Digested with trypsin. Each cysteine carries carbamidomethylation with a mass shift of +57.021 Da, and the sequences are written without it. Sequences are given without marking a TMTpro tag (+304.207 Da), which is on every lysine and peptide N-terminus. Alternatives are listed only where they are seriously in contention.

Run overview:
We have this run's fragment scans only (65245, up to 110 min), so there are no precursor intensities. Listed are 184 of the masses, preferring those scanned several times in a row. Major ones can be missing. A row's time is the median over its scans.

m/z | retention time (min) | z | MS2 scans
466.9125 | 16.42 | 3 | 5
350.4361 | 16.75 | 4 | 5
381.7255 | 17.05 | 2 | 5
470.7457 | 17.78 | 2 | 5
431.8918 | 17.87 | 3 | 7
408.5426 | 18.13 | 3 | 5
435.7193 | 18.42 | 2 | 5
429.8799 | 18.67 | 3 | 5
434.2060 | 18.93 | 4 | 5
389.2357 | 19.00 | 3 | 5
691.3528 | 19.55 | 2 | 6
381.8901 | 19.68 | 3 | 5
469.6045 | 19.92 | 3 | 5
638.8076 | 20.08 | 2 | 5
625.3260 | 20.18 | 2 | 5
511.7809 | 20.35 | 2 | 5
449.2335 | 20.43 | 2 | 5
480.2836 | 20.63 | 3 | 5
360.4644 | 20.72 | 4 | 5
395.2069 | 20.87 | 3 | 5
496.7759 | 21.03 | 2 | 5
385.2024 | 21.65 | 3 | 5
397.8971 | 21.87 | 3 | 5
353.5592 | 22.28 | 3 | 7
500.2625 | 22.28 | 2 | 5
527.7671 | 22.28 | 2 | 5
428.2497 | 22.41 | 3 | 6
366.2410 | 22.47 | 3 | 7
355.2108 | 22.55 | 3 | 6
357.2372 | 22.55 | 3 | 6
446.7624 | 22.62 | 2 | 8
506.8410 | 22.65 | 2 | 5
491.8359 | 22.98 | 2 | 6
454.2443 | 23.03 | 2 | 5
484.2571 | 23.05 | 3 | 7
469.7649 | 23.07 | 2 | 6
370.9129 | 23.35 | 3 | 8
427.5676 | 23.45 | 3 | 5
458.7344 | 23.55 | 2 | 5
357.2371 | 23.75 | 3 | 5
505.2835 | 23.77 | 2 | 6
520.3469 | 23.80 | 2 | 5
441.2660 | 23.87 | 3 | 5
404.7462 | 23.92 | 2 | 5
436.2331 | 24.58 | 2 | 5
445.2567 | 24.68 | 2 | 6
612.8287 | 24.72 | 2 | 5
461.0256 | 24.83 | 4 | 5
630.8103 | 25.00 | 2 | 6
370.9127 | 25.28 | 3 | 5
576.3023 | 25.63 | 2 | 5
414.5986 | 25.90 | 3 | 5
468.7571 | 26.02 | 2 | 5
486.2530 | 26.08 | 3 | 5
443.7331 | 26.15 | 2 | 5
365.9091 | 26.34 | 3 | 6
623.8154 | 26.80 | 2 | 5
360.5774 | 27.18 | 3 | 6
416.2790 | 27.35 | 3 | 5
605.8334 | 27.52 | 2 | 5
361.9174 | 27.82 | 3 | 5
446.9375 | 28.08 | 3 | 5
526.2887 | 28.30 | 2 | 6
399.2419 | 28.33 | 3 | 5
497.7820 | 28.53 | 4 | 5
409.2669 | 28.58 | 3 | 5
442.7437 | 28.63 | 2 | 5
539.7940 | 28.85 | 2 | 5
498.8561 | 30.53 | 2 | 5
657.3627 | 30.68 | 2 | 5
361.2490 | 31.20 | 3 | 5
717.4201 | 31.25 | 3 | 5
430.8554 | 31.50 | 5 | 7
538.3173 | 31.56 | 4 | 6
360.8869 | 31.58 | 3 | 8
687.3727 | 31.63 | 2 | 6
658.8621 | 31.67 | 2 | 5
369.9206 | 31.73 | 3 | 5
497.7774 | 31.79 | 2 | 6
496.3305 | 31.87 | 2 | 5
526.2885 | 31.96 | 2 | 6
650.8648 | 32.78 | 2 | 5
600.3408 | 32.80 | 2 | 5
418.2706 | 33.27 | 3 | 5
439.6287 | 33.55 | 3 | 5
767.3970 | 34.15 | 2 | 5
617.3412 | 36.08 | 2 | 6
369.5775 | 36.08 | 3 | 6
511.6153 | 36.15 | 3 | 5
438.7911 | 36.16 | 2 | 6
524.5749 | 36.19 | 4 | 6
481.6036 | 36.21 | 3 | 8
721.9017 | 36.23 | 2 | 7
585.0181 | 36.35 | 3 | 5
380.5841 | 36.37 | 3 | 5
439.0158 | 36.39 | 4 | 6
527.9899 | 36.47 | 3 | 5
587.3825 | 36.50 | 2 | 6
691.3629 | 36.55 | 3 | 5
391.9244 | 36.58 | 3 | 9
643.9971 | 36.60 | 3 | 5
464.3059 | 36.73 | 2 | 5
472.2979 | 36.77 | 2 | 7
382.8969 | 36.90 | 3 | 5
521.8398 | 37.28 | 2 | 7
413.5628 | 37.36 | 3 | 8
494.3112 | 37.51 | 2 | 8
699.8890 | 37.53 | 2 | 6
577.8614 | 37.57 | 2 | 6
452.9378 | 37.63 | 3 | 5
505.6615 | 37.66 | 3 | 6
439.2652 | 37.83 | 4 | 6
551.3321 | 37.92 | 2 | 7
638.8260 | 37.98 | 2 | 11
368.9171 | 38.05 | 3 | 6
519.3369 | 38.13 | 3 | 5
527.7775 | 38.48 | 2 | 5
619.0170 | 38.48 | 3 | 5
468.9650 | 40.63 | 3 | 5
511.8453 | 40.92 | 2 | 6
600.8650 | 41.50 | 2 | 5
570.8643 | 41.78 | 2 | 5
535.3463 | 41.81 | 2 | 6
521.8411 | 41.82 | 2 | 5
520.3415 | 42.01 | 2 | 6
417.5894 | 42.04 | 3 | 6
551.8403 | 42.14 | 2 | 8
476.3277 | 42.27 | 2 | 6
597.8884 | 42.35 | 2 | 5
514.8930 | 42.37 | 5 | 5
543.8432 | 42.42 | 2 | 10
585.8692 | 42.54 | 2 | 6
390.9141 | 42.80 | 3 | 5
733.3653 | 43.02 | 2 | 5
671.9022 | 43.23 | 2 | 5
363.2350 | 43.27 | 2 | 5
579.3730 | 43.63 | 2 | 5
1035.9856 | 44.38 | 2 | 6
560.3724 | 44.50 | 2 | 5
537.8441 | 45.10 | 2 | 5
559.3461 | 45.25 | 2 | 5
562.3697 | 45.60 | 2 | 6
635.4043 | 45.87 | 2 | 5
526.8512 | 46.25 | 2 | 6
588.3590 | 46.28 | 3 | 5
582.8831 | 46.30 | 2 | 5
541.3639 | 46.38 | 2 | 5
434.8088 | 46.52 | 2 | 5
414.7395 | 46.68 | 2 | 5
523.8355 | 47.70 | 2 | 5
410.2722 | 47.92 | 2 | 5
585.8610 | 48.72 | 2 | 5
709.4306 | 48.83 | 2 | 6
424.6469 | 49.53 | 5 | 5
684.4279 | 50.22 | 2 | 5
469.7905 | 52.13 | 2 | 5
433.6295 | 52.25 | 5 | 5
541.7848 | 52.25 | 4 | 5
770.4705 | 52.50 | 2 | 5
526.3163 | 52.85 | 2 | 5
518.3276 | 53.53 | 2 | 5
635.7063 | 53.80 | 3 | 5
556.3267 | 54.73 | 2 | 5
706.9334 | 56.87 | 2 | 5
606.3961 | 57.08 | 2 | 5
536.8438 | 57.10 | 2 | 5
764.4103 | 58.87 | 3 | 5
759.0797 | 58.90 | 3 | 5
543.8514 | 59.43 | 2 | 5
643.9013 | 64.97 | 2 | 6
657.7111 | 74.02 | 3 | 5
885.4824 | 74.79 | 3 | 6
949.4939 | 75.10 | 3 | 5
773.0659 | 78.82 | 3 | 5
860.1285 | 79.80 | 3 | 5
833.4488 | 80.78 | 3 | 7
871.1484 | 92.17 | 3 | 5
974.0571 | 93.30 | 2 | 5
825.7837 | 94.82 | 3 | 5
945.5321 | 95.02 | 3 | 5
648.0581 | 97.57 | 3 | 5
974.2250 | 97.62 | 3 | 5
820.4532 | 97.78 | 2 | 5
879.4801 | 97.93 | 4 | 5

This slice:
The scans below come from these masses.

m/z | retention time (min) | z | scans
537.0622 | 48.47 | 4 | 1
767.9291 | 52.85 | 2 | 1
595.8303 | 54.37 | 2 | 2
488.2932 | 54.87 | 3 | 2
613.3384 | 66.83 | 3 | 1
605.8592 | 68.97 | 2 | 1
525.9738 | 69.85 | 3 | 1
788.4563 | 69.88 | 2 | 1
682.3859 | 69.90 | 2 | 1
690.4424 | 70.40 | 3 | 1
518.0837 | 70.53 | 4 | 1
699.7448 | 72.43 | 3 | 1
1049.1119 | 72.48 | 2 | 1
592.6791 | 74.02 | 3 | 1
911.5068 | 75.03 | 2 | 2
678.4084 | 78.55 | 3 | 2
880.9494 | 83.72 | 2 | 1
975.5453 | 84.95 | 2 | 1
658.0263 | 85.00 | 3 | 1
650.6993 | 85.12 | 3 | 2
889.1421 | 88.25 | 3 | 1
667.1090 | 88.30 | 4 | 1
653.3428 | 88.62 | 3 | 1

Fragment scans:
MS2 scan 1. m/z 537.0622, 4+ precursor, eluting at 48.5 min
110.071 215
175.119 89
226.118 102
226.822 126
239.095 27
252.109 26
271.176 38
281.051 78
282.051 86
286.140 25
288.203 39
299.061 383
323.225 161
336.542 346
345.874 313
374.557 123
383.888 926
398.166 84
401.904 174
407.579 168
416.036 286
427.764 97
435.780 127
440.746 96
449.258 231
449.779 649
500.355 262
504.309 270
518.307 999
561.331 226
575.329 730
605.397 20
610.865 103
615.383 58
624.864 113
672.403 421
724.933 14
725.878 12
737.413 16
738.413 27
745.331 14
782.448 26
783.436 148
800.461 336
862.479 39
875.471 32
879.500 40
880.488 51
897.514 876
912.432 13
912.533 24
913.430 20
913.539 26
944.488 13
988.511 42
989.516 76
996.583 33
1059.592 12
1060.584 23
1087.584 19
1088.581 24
Peak assignments: none
Top candidate: no peptide assigned

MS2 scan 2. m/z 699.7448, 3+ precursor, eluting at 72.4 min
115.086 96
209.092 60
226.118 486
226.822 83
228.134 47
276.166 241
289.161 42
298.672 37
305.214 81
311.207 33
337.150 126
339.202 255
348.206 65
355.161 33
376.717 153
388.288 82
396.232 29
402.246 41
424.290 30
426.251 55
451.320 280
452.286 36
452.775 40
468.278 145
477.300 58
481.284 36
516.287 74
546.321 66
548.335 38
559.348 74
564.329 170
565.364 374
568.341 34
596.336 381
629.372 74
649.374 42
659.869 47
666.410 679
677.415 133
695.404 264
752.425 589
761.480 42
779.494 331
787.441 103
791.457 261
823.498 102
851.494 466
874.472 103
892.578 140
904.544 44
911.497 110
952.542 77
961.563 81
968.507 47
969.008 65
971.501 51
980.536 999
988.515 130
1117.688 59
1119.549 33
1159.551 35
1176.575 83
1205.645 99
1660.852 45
Peak assignments: y1 (451.320); y2 (565.364); y3 (666.410); y4 (779.494); y5 (892.578); y7 (1117.688); y7++ (559.348); b1 (468.278); b2 (596.336); b3 (695.404); b4 (752.425); b5 (851.494); b6 (980.536); b8 (1205.645); y2-NH3 (548.335); y4-H2O (761.480); a2 (568.341); a5 (823.498); a6 (952.542); int. PQ (226.118); int. QV (228.134); int. EPQ-H2O (337.150); int. PQL (339.202); int. EPQ (355.161); int. PQLL (452.286); cleaved tag (305.214)
Top candidate: YQVGVEPQLLTNK, probability 99%

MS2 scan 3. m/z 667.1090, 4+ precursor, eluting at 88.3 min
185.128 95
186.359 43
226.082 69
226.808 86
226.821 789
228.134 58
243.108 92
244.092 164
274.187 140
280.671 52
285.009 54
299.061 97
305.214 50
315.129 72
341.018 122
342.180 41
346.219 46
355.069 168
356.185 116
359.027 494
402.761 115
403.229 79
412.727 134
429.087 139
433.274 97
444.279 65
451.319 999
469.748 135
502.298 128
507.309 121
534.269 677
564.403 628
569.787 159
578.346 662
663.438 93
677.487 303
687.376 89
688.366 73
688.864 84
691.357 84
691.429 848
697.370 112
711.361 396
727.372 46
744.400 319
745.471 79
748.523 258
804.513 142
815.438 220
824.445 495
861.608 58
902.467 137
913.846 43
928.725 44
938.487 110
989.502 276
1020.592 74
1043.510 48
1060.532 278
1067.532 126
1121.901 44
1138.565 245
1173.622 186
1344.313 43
Peak assignments: y2 (274.187); y3 (403.229); y4 (502.298); y6 (687.376); y7 (744.400); y8 (815.438); y9 (902.467); y10 (989.502); y11 (1060.532); y12 (1173.622); b2 (507.309); b3 (578.346); b4 (691.429); b5 (804.513); b7 (1020.592); y7-NH3 (727.372); y11-NH3 (1043.510); a4 (663.438); int. AGN (243.108); cleaved tag (305.214)
Top candidate: TTALLTDMNQVLASSAGNAVEVR, probability 99%
Probably co-isolated: QYDINEAIALLK, 3+, precursor 667.06. Ions: y1 (451.319); y2 (564.403); y3 (677.487); b3 (711.361); y4 (748.523); b4 (824.445); y5 (861.608); b5 (938.487); b6 (1067.532); b7 (1138.565)

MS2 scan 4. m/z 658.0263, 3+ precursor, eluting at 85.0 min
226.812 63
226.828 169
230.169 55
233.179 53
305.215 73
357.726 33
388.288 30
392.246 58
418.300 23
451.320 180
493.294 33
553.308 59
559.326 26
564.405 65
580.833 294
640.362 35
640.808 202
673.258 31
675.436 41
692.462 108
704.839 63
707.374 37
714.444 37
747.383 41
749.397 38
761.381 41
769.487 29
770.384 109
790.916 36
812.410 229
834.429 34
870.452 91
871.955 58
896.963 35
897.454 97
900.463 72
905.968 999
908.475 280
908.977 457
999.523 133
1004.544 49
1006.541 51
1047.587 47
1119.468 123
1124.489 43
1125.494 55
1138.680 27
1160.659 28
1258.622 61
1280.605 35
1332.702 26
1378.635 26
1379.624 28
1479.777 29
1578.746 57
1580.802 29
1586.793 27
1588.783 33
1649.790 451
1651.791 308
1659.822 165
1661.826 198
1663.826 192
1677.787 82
Peak assignments: y1 (451.320); y2 (564.405); y3 (692.462); y7 (1160.659); y7++ (580.833); y9 (1332.702); y10 (1479.777); y11++ (790.916); b1 (392.246); b2 (493.294); b3 (640.362); b5 (812.410); b9 (1280.605); y3-NH3 (675.436); cleaved tag (305.215)
Top candidate: STFGDLFADQLK with a sodium ion in place of a proton (+21.982 Da); the site is not settled, probability 90%

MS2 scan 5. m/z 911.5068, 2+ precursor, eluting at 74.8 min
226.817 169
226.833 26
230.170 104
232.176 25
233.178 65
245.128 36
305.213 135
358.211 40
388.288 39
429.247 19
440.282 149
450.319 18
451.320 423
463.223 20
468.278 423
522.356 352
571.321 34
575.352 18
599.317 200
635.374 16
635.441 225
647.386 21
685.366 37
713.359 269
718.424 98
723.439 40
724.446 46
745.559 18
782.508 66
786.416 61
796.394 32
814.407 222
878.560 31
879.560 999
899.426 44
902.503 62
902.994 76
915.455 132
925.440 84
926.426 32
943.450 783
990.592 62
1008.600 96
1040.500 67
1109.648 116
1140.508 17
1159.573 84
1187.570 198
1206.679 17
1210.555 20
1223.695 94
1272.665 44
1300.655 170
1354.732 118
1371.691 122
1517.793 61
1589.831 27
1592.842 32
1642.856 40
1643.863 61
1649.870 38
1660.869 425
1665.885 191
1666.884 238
Peak assignments: y1 (451.320); y2 (522.356); y3 (635.441); y4 (782.508); y5 (879.560); y5++ (440.282); y6 (1008.600); y7 (1109.648); y8 (1223.695); y9 (1354.732); b1 (468.278); b2 (599.317); b3 (713.359); b4 (814.407); b5 (943.450); b6 (1040.500); b7 (1187.570); b8 (1300.655); b9 (1371.691); y6-H2O (990.592); b4-H2O (796.394); b5-H2O (925.440); b5-NH3 (926.426); a2 (571.321); a3 (685.366); a4 (786.416); a5 (915.455); a7 (1159.573); a8 (1272.665); parent-H2O++ (902.503); parent-NH3++ (902.994); int. PF (245.128); int. PFL (358.211); int. PFLA (429.247); cleaved tag (305.213)
Top candidate: YMNTEPFLAK, probability 99%

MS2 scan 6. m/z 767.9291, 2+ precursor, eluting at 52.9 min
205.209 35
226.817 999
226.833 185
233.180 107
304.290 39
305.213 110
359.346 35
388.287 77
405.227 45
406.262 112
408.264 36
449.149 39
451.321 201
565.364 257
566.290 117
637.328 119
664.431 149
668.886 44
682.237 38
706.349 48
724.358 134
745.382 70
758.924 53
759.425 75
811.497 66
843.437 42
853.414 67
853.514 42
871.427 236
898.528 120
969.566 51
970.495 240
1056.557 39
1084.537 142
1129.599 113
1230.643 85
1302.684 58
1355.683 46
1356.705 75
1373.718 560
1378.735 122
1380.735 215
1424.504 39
Peak assignments: y1 (451.321); y2 (565.364); y3 (664.431); y4 (811.497); y5 (898.528); y6 (969.566); y7 (1129.599); b1 (406.262); b2 (566.290); b3 (637.328); b4 (724.358); b5 (871.427); b6 (970.495); b7 (1084.537); b4-H2O (706.349); b5-H2O (853.414); a5 (843.437); parent-H2O++ (758.924); cleaved tag (305.213); parent-H2O++ M+1 (759.425)
Top candidate: TCASFVNK, probability 99%

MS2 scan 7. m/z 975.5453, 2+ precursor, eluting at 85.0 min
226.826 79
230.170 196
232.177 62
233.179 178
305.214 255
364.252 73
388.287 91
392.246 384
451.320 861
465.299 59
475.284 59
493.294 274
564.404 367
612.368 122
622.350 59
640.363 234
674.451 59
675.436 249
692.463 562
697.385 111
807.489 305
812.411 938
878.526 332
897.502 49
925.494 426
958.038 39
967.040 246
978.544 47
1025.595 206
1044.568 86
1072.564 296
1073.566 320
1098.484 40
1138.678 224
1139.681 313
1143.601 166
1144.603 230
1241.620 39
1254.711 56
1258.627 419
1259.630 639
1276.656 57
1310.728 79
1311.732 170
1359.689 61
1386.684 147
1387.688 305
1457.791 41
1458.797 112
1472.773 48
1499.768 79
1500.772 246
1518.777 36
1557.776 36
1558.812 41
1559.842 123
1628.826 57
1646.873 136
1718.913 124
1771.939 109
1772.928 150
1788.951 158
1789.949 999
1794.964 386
Against scan 4, the neutral mass is about 21.98 Da lighter. Recurring here: that scan's b1, b2, b3, b5, y1, y2 and y3. Shifted by that mass: that scan's b9 to 1258.627, y7 to 1138.678, y9 to 1310.728, y10 to 1457.791.
Peak assignments: y1 (451.320); y2 (564.404); y3 (692.463); y4 (807.489); y5 (878.526); y6 (1025.595); y7 (1138.678); y9 (1310.728); y10 (1457.791); b1 (392.246); b2 (493.294); b3 (640.363); b4 (697.385); b5 (812.411); b6 (925.494); b7 (1072.564); b8 (1143.601); b9 (1258.627); b10 (1386.684); b11 (1499.768); y3-H2O (674.451); y3-NH3 (675.436); b2-H2O (475.284); b3-H2O (622.350); a1 (364.252); a2 (465.299); a3 (612.368); a6 (897.502); a7 (1044.568); parent-NH3++ (967.040); cleaved tag (305.214); b7 M+1 (1073.566); y7 M+1 (1139.681); b8 M+1 (1144.603); b9 M+1 (1259.630)
Top candidate: STFGDLFADQLK, probability 99%

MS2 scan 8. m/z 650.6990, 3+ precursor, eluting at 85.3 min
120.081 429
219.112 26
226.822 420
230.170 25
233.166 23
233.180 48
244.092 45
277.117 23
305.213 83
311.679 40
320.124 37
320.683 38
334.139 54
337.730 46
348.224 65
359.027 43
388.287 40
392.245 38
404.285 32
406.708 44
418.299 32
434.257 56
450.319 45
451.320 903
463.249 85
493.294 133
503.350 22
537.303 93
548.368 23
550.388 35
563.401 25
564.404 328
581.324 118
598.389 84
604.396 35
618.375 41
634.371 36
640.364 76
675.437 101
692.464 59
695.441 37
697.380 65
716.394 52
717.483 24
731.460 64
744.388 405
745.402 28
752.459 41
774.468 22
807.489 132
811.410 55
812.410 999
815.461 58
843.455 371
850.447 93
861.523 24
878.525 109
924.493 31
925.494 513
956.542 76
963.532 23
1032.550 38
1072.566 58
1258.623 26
The same neutral mass as scan 7, at another charge and at about the same time. The peaks in common include scan 7's b6, b7, b9, y1, y2, y3, y4 and y5.
Peak assignments: y1 (451.320); y2 (564.404); y3 (692.464); y4 (807.489); y5 (878.525); b1 (392.245); b2 (493.294); b3 (640.364); b4 (697.380); b5 (812.410); b6 (925.494); b7 (1072.566); b9 (1258.623); y3-NH3 (675.437); int. FA (219.112); int. DQ (244.092); int. FGD (320.124); int. FAD (334.139); immonium F (120.081); cleaved tag (305.213)
Top candidate: STFGDLFADQLK, probability 99%

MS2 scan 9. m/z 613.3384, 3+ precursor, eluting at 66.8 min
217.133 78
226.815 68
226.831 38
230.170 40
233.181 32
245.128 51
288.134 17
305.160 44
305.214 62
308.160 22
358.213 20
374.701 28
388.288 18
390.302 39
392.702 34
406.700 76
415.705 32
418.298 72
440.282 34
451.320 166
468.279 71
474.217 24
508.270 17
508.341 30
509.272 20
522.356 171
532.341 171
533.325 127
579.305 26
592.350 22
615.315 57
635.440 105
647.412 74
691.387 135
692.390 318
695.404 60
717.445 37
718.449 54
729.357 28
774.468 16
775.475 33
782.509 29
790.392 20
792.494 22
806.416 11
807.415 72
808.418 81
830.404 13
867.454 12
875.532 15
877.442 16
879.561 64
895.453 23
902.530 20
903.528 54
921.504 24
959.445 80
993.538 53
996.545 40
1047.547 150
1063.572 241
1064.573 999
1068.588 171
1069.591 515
Against scan 5, the neutral mass is about 15.99 Da heavier. Shared peaks include that scan's b1, y1, y2, y3, y4, y5 and y5++. Moved by the same mass: scan 5's b2 to 615.315, b3 to 729.357, b4 to 830.404, b5 to 959.445.
Peak assignments: y1 (451.320); y2 (522.356); y3 (635.440); y4 (782.509); y5 (879.561); y5++ (440.282); b1 (468.279); b2 (615.315); b3 (729.357); b4 (830.404); b5 (959.445); b5-CH4SO (895.453); cleaved tag (305.214)
Top candidate: YM(+15.99)NTEPFLAK, probability 99%
Probably co-isolated: IDLAGQFR, 2+, precursor 612.36. Ions: b2 (533.325); y6 (691.387); b4 (717.445); b5 (774.468); y7 (806.416); b6 (902.530)

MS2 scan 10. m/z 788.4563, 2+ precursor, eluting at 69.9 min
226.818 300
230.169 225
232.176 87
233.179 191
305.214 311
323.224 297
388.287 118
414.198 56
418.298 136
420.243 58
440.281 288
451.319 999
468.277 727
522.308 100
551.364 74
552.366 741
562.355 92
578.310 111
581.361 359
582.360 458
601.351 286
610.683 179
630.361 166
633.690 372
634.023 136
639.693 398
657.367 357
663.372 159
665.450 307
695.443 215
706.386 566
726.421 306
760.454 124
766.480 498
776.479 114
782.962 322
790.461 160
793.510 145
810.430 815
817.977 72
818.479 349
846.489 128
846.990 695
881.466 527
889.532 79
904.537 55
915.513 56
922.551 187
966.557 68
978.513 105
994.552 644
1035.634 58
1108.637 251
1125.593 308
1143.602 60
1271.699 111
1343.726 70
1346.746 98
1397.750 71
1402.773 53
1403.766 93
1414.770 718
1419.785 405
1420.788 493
Peak assignments: y1 (451.319); y2 (582.360); y3 (695.443); y4 (766.480); y7 (1108.637); b1 (468.277); b2 (581.361); b4 (810.430); b5 (881.466); b6 (994.552); b7 (1125.593); a1 (440.281); a6 (966.557); int. INDA (414.198); cleaved tag (305.214)
Top candidate: YINDALMK, probability 99%

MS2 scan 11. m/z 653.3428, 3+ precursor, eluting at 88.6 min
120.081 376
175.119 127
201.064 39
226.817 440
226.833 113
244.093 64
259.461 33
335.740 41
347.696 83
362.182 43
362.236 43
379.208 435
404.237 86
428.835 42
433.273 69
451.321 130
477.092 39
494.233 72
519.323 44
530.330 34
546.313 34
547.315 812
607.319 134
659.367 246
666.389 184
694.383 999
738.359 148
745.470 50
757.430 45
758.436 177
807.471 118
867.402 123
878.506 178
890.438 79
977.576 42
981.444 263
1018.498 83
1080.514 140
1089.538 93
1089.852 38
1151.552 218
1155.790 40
Peak assignments: none
Top candidate: not identified

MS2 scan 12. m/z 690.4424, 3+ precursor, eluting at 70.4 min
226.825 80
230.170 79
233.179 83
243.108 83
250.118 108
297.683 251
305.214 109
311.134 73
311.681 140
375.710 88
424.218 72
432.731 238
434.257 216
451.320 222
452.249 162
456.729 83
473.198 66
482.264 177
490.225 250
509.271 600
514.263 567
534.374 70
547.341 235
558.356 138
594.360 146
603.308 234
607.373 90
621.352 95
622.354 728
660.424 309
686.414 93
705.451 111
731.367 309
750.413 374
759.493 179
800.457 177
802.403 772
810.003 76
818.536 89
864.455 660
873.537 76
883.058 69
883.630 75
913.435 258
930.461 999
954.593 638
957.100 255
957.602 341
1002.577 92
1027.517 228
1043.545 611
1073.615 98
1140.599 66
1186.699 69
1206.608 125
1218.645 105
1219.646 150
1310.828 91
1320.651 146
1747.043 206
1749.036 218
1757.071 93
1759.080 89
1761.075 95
Peak assignments: y1 (451.320); y2 (883.630); y4++ (534.374); y6 (1310.828); y7++ (705.451); y9++ (818.536); b1 (434.257); b2 (547.341); b3 (660.424); b4 (759.493); b5 (873.537); b6 (1002.577); b7 (1073.615); b8 (1186.699); b9++ (810.003); cleaved tag (305.214)
Top candidate: ELIVNEALKK, probability 90%
Probably co-isolated: M(+15.99)GLQNYLQAQIREEG, 3+, precursor 690.69. Ions: y4 (490.225); b2 (509.271); y5 (603.308); b3 (622.354); y6 (731.367); b4 (750.413); y7 (802.403); b5 (864.455); y8 (930.461); b6 (1027.517); y9 (1043.545); b7 (1140.599); y10 (1206.608); y11 (1320.651)

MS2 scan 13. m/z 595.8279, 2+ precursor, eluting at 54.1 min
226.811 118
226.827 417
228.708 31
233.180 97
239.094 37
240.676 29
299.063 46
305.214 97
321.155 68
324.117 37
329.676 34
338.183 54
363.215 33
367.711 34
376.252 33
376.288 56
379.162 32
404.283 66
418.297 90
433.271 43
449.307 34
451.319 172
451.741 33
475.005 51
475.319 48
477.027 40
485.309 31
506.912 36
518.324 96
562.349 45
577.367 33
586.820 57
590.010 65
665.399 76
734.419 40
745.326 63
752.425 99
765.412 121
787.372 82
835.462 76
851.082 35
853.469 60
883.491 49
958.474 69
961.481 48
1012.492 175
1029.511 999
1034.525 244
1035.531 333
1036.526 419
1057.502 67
Peak assignments: y2 (338.183); y6 (787.372); b1 (404.283); b2 (518.324); b3 (665.399); b4 (752.425); b5 (853.469); y2-NH3 (321.155); b4-H2O (734.419); b5-H2O (835.462); a1 (376.288); parent-H2O++ (586.820); cleaved tag (305.214)
Top candidate: VNFSTYR, probability 99%

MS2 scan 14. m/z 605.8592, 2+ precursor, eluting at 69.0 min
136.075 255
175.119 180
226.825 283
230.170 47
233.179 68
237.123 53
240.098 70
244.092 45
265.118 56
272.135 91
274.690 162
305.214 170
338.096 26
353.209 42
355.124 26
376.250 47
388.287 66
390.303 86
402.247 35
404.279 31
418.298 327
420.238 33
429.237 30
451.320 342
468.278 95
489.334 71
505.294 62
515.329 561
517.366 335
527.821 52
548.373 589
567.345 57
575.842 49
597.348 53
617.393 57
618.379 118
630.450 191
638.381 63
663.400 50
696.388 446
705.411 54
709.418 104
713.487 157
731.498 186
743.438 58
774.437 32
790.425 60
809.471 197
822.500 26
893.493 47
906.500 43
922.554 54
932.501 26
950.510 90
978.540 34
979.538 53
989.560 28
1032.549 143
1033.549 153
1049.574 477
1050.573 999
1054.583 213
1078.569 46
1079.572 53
Peak assignments: y1 (175.119); y3 (402.247); y4 (515.329); y6 (743.438); b1 (468.278); b3 (696.388); b4 (809.471); b5 (922.554); y2-NH3 (272.135); parent-NH3++ (597.348); immonium Y (136.075); cleaved tag (305.214)
Top candidate: YLDIINR, probability 95%

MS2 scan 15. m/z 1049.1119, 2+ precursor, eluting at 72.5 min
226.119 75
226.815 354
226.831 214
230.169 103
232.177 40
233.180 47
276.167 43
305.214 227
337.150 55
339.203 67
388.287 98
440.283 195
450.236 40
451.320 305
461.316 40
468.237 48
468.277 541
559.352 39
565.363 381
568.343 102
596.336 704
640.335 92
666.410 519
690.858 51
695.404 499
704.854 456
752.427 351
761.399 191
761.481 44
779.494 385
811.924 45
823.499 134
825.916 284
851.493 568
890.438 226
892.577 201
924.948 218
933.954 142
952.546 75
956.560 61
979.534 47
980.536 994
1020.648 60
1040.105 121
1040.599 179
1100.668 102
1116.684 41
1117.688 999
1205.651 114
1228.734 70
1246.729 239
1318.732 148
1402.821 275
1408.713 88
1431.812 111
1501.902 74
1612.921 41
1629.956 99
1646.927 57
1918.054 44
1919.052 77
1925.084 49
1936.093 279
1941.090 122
Same neutral mass as scan 2, at another charge and at about the same time. Shared peaks include scan 2's b8, y1, y2, y3, y4, y5, y7 and y7++.
Peak assignments: y1 (451.320); y2 (565.363); y3 (666.410); y4 (779.494); y5 (892.577); y7 (1117.688); y7++ (559.352); y8 (1246.729); y10 (1402.821); y11 (1501.902); y12 (1629.956); b1 (468.277); b2 (596.336); b3 (695.404); b4 (752.427); b5 (851.493); b6 (980.536); b8 (1205.651); b9 (1318.732); b10 (1431.812); y4-H2O (761.481); y7-NH3 (1100.668); y12-NH3 (1612.921); a1 (440.283); a2 (568.343); a5 (823.499); a6 (952.546); parent-H2O++ (1040.105); parent-NH3++ (1040.599); int. PQ (226.119); int. PQL (339.203); cleaved tag (305.214)
Top candidate: YQVGVEPQLLTNK, probability 99%

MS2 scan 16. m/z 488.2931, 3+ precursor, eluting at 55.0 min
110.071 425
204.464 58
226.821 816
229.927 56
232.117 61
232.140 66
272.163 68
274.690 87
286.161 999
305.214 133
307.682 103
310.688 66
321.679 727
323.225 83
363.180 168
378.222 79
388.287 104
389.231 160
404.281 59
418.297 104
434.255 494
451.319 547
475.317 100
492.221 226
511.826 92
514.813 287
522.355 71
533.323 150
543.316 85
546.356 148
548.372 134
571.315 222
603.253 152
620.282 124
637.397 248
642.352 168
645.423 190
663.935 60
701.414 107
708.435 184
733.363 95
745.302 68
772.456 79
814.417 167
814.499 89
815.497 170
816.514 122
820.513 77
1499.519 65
Peak assignments: y1 (451.319); y2 (637.397); y3 (708.435); b1 (434.255); b2 (571.315); b2++ (286.161); b3 (642.352); b3++ (321.679); b4++ (378.222); y2-NH3++ (310.688); a2 (543.316); immonium H (110.071); cleaved tag (305.214)
Top candidate: EHALAWK, probability 99%

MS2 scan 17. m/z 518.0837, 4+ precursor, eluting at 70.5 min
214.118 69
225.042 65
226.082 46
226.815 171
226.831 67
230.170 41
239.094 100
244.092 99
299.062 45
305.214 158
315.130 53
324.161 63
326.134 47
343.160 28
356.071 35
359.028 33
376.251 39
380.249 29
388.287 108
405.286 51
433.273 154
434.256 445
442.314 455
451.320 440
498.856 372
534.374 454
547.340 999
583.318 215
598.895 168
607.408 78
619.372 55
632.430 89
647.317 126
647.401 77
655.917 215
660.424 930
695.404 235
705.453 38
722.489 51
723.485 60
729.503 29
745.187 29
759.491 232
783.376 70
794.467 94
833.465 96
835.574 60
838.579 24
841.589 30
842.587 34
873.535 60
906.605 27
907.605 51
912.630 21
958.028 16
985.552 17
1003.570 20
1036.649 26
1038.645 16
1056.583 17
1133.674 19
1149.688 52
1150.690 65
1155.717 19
The same neutral mass as scan 12, at another charge and at about the same time. The peaks in common include scan 12's b1, b2, b3, b4, b5, y1, y4++ and y7++.
Peak assignments: y1 (451.320); y2++ (442.314); y3++ (498.856); y4++ (534.374); y5++ (598.895); y6++ (655.917); y7++ (705.453); b1 (434.256); b2 (547.340); b3 (660.424); b4 (759.491); b5 (873.535); y6-NH3++ (647.401); b6-NH3 (985.552); b7-NH3 (1056.583); a3 (632.430); int. VN (214.118); int. NE-H2O (226.082); int. NE (244.092); int. NEA (315.130); int. VNE (343.160); cleaved tag (305.214)
Top candidate: ELIVNEALKK, probability 99%

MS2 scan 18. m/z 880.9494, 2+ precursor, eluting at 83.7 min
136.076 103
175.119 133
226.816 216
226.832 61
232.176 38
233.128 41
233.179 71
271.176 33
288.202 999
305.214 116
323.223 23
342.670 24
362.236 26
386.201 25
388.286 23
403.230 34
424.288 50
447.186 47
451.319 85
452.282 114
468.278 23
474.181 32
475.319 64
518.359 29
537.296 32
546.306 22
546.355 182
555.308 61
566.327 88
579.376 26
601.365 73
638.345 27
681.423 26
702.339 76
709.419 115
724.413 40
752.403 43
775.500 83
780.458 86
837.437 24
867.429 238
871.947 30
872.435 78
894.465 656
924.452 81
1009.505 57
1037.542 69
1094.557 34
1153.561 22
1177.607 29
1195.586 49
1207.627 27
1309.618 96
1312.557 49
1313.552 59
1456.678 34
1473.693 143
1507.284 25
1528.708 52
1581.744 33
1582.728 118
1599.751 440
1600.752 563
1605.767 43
Peak assignments: y1 (175.119); y2 (288.202); y3 (403.230); y8 (894.465); y11 (1309.618); b1 (452.282); b2 (566.327); b3 (752.403); b4 (867.429); b5 (924.452); b6 (1037.542); b7 (1094.557); b10 (1473.693); y2-NH3 (271.176); y3-NH3 (386.201); b10-NH3 (1456.678); a1 (424.288); a3 (724.413); parent-H2O++ (871.947); parent-NH3++ (872.435); immonium Y (136.076); cleaved tag (305.214)
Top candidate: FNWDGLGTYDIR, probability 99%

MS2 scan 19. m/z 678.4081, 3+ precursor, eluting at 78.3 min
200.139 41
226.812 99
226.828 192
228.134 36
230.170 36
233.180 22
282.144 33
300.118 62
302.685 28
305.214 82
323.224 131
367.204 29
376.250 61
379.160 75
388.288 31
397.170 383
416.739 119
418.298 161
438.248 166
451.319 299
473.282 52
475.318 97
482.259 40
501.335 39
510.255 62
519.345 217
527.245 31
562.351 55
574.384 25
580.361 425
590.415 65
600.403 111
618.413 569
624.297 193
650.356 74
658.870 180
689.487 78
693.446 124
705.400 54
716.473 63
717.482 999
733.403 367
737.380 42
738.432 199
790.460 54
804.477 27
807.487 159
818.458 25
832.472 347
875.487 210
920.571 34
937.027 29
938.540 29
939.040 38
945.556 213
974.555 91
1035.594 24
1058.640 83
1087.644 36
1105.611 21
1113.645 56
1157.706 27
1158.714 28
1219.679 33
Peak assignments: y1 (451.319); y2 (580.361); y3 (693.446); y4 (807.487); y5 (920.571); y6 (1035.594); y8 (1219.679); y9++ (658.870); b1 (418.298); b2 (519.345); b3 (618.413); b4 (717.482); b8 (1113.645); y2-H2O (562.351); y4-NH3 (790.460); y7-NH3 (1105.611); y9-NH3++ (650.356); b2-H2O (501.335); b3-H2O (600.403); a3 (590.415); a4 (689.487); int. IN-CO (200.139); int. IN (228.134); int. PPS (282.144); int. PSD (300.118); int. PPSD (397.170); int. PPSDI (510.255); int. PSDIN (527.245); int. PPSDIN (624.297); cleaved tag (305.214)
Top candidate: ITVVPPSDINLEK, probability 99%

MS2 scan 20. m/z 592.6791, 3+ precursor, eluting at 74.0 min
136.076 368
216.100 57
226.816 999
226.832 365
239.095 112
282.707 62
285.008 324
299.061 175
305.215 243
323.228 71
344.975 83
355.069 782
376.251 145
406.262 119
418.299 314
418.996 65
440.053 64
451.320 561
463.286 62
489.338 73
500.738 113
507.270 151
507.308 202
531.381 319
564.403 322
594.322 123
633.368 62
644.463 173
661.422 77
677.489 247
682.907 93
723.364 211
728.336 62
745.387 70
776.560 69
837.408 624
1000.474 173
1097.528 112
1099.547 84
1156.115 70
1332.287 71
Peak assignments: y1 (451.320); y2 (564.403); y2++ (282.707); y3 (677.489); y4 (776.560); b1 (376.251); b3 (594.322); b4 (723.364); b5 (837.408); b6 (1000.474); b7 (1099.547); immonium Y (136.076); cleaved tag (305.215)
Top candidate: AMSENYVLLK, probability 98%

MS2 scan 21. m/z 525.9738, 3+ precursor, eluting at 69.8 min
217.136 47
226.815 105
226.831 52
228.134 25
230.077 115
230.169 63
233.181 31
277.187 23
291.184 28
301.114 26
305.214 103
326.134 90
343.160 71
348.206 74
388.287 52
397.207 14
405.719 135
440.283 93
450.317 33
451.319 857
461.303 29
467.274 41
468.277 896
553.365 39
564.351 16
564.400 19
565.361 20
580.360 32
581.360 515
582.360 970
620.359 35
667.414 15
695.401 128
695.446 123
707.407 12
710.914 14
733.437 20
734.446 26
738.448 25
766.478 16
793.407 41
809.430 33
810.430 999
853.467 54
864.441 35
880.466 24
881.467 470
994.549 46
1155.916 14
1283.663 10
Same neutral mass as scan 10, at another charge and at about the same time. Recurring here: that scan's b2, b4, b5, b6, y1, y2, y3 and y4.
Peak assignments: y1 (451.319); y2 (582.360); y3 (695.446); y4 (766.478); b1 (468.277); b2 (581.360); b3 (695.401); b4 (810.430); b5 (881.467); b6 (994.549); y2-H2O (564.351); b4-NH3 (793.407); b5-NH3 (864.441); a1 (440.283); a2 (553.365); a3 (667.414); a5 (853.467); int. IN (228.134); int. ND (230.077); int. NDA (301.114); int. IND (343.160); cleaved tag (305.214)
Top candidate: YINDALMK, probability 99%

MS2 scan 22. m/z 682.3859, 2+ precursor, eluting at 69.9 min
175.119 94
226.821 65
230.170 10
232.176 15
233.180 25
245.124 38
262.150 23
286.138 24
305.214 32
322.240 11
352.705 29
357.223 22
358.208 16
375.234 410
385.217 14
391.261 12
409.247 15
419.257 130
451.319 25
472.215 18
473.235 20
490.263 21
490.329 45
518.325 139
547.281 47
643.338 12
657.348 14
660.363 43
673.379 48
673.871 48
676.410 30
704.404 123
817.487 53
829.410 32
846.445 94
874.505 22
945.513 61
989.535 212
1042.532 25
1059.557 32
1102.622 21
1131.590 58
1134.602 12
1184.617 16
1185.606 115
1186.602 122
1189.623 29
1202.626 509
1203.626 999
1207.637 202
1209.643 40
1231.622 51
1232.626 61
Peak assignments: y1 (175.119); y2 (262.150); y3 (375.234); y4 (490.263); y5 (547.281); y6 (660.363); y7 (846.445); y8 (945.513); b1 (419.257); b2 (518.325); b3 (704.404); b4 (817.487); b5 (874.505); b6 (989.535); b7 (1102.622); y2-NH3 (245.124); y3-H2O (357.223); y3-NH3 (358.208); y4-NH3 (473.235); y6-NH3 (643.338); a1 (391.261); a2 (490.329); a3 (676.410); parent-H2O++ (673.379); parent-NH3++ (673.871); int. LGD (286.138); int. WLGD (472.215); cleaved tag (305.214)
Top candidate: NVWLGDISR, probability 99%

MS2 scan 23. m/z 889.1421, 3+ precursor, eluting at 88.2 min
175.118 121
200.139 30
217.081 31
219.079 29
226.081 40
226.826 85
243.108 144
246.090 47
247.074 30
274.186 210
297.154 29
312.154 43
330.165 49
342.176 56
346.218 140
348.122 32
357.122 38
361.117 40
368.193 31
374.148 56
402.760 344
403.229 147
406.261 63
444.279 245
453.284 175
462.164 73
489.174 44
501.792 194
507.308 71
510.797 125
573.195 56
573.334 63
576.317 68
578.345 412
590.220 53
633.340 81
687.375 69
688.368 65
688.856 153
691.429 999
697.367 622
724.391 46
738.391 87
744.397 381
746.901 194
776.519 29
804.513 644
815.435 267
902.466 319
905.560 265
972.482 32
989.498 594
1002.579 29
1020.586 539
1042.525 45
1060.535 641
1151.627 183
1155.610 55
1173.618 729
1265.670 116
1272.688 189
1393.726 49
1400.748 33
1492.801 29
The same neutral mass as scan 3, in a different charge state and at about the same time. The peaks in common include that scan's y3, y6, y7, y8, y9, y10, y11 and y12.
Peak assignments: y1 (175.118); y2 (274.186); y3 (403.229); y5 (573.334); y6 (687.375); y7 (744.397); y8 (815.435); y9 (902.466); y10 (989.498); y11 (1060.535); y12 (1173.618); y13 (1272.688); y14 (1400.748); b1 (406.261); b2 (507.308); b3 (578.345); b4 (691.429); b5 (804.513); b6 (905.560); b7 (1020.586); b8 (1151.627); b9 (1265.670); b10 (1393.726); b11 (1492.801); y11-H2O (1042.525); y12-H2O (1155.610); b7-H2O (1002.579); a5 (776.519); int. TD (217.081); int. DM-CO (219.079); int. NQ (243.108); int. MN (246.090); int. DM (247.074); int. LTD-H2O (312.154); int. LTD (330.165); int. NQV (342.176); int. TDM (348.122); int. DMN (361.117); int. MNQ (374.148); int. TDMN (462.164); int. DMNQ (489.174)
Top candidate: TTALLTDMNQVLASSAGNAVEVR, probability 99%

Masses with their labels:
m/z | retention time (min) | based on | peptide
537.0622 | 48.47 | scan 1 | not assigned
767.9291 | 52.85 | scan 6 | TCASFVNK
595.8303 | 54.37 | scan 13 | VNFSTYR
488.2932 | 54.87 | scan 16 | EHALAWK
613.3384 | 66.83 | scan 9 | YM(+15.99)NTEPFLAK
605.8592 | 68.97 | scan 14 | YLDIINR
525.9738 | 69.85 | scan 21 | YINDALMK
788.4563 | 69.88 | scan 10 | YINDALMK
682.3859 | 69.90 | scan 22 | NVWLGDISR
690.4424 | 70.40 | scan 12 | ELIVNEALKK
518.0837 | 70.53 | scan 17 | ELIVNEALKK
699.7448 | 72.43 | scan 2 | YQVGVEPQLLTNK
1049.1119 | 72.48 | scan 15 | YQVGVEPQLLTNK
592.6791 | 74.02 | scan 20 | AMSENYVLLK
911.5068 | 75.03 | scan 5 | YMNTEPFLAK
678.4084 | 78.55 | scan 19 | ITVVPPSDINLEK
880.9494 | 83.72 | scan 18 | FNWDGLGTYDIR
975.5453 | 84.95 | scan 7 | STFGDLFADQLK
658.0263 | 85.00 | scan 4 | STFGDLFADQLK plus a sodium ion in place of a proton (+21.982 Da), site not determined
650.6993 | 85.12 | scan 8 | STFGDLFADQLK
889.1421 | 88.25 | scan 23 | TTALLTDMNQVLASSAGNAVEVR
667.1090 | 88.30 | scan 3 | TTALLTDMNQVLASSAGNAVEVR
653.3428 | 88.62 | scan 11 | not assigned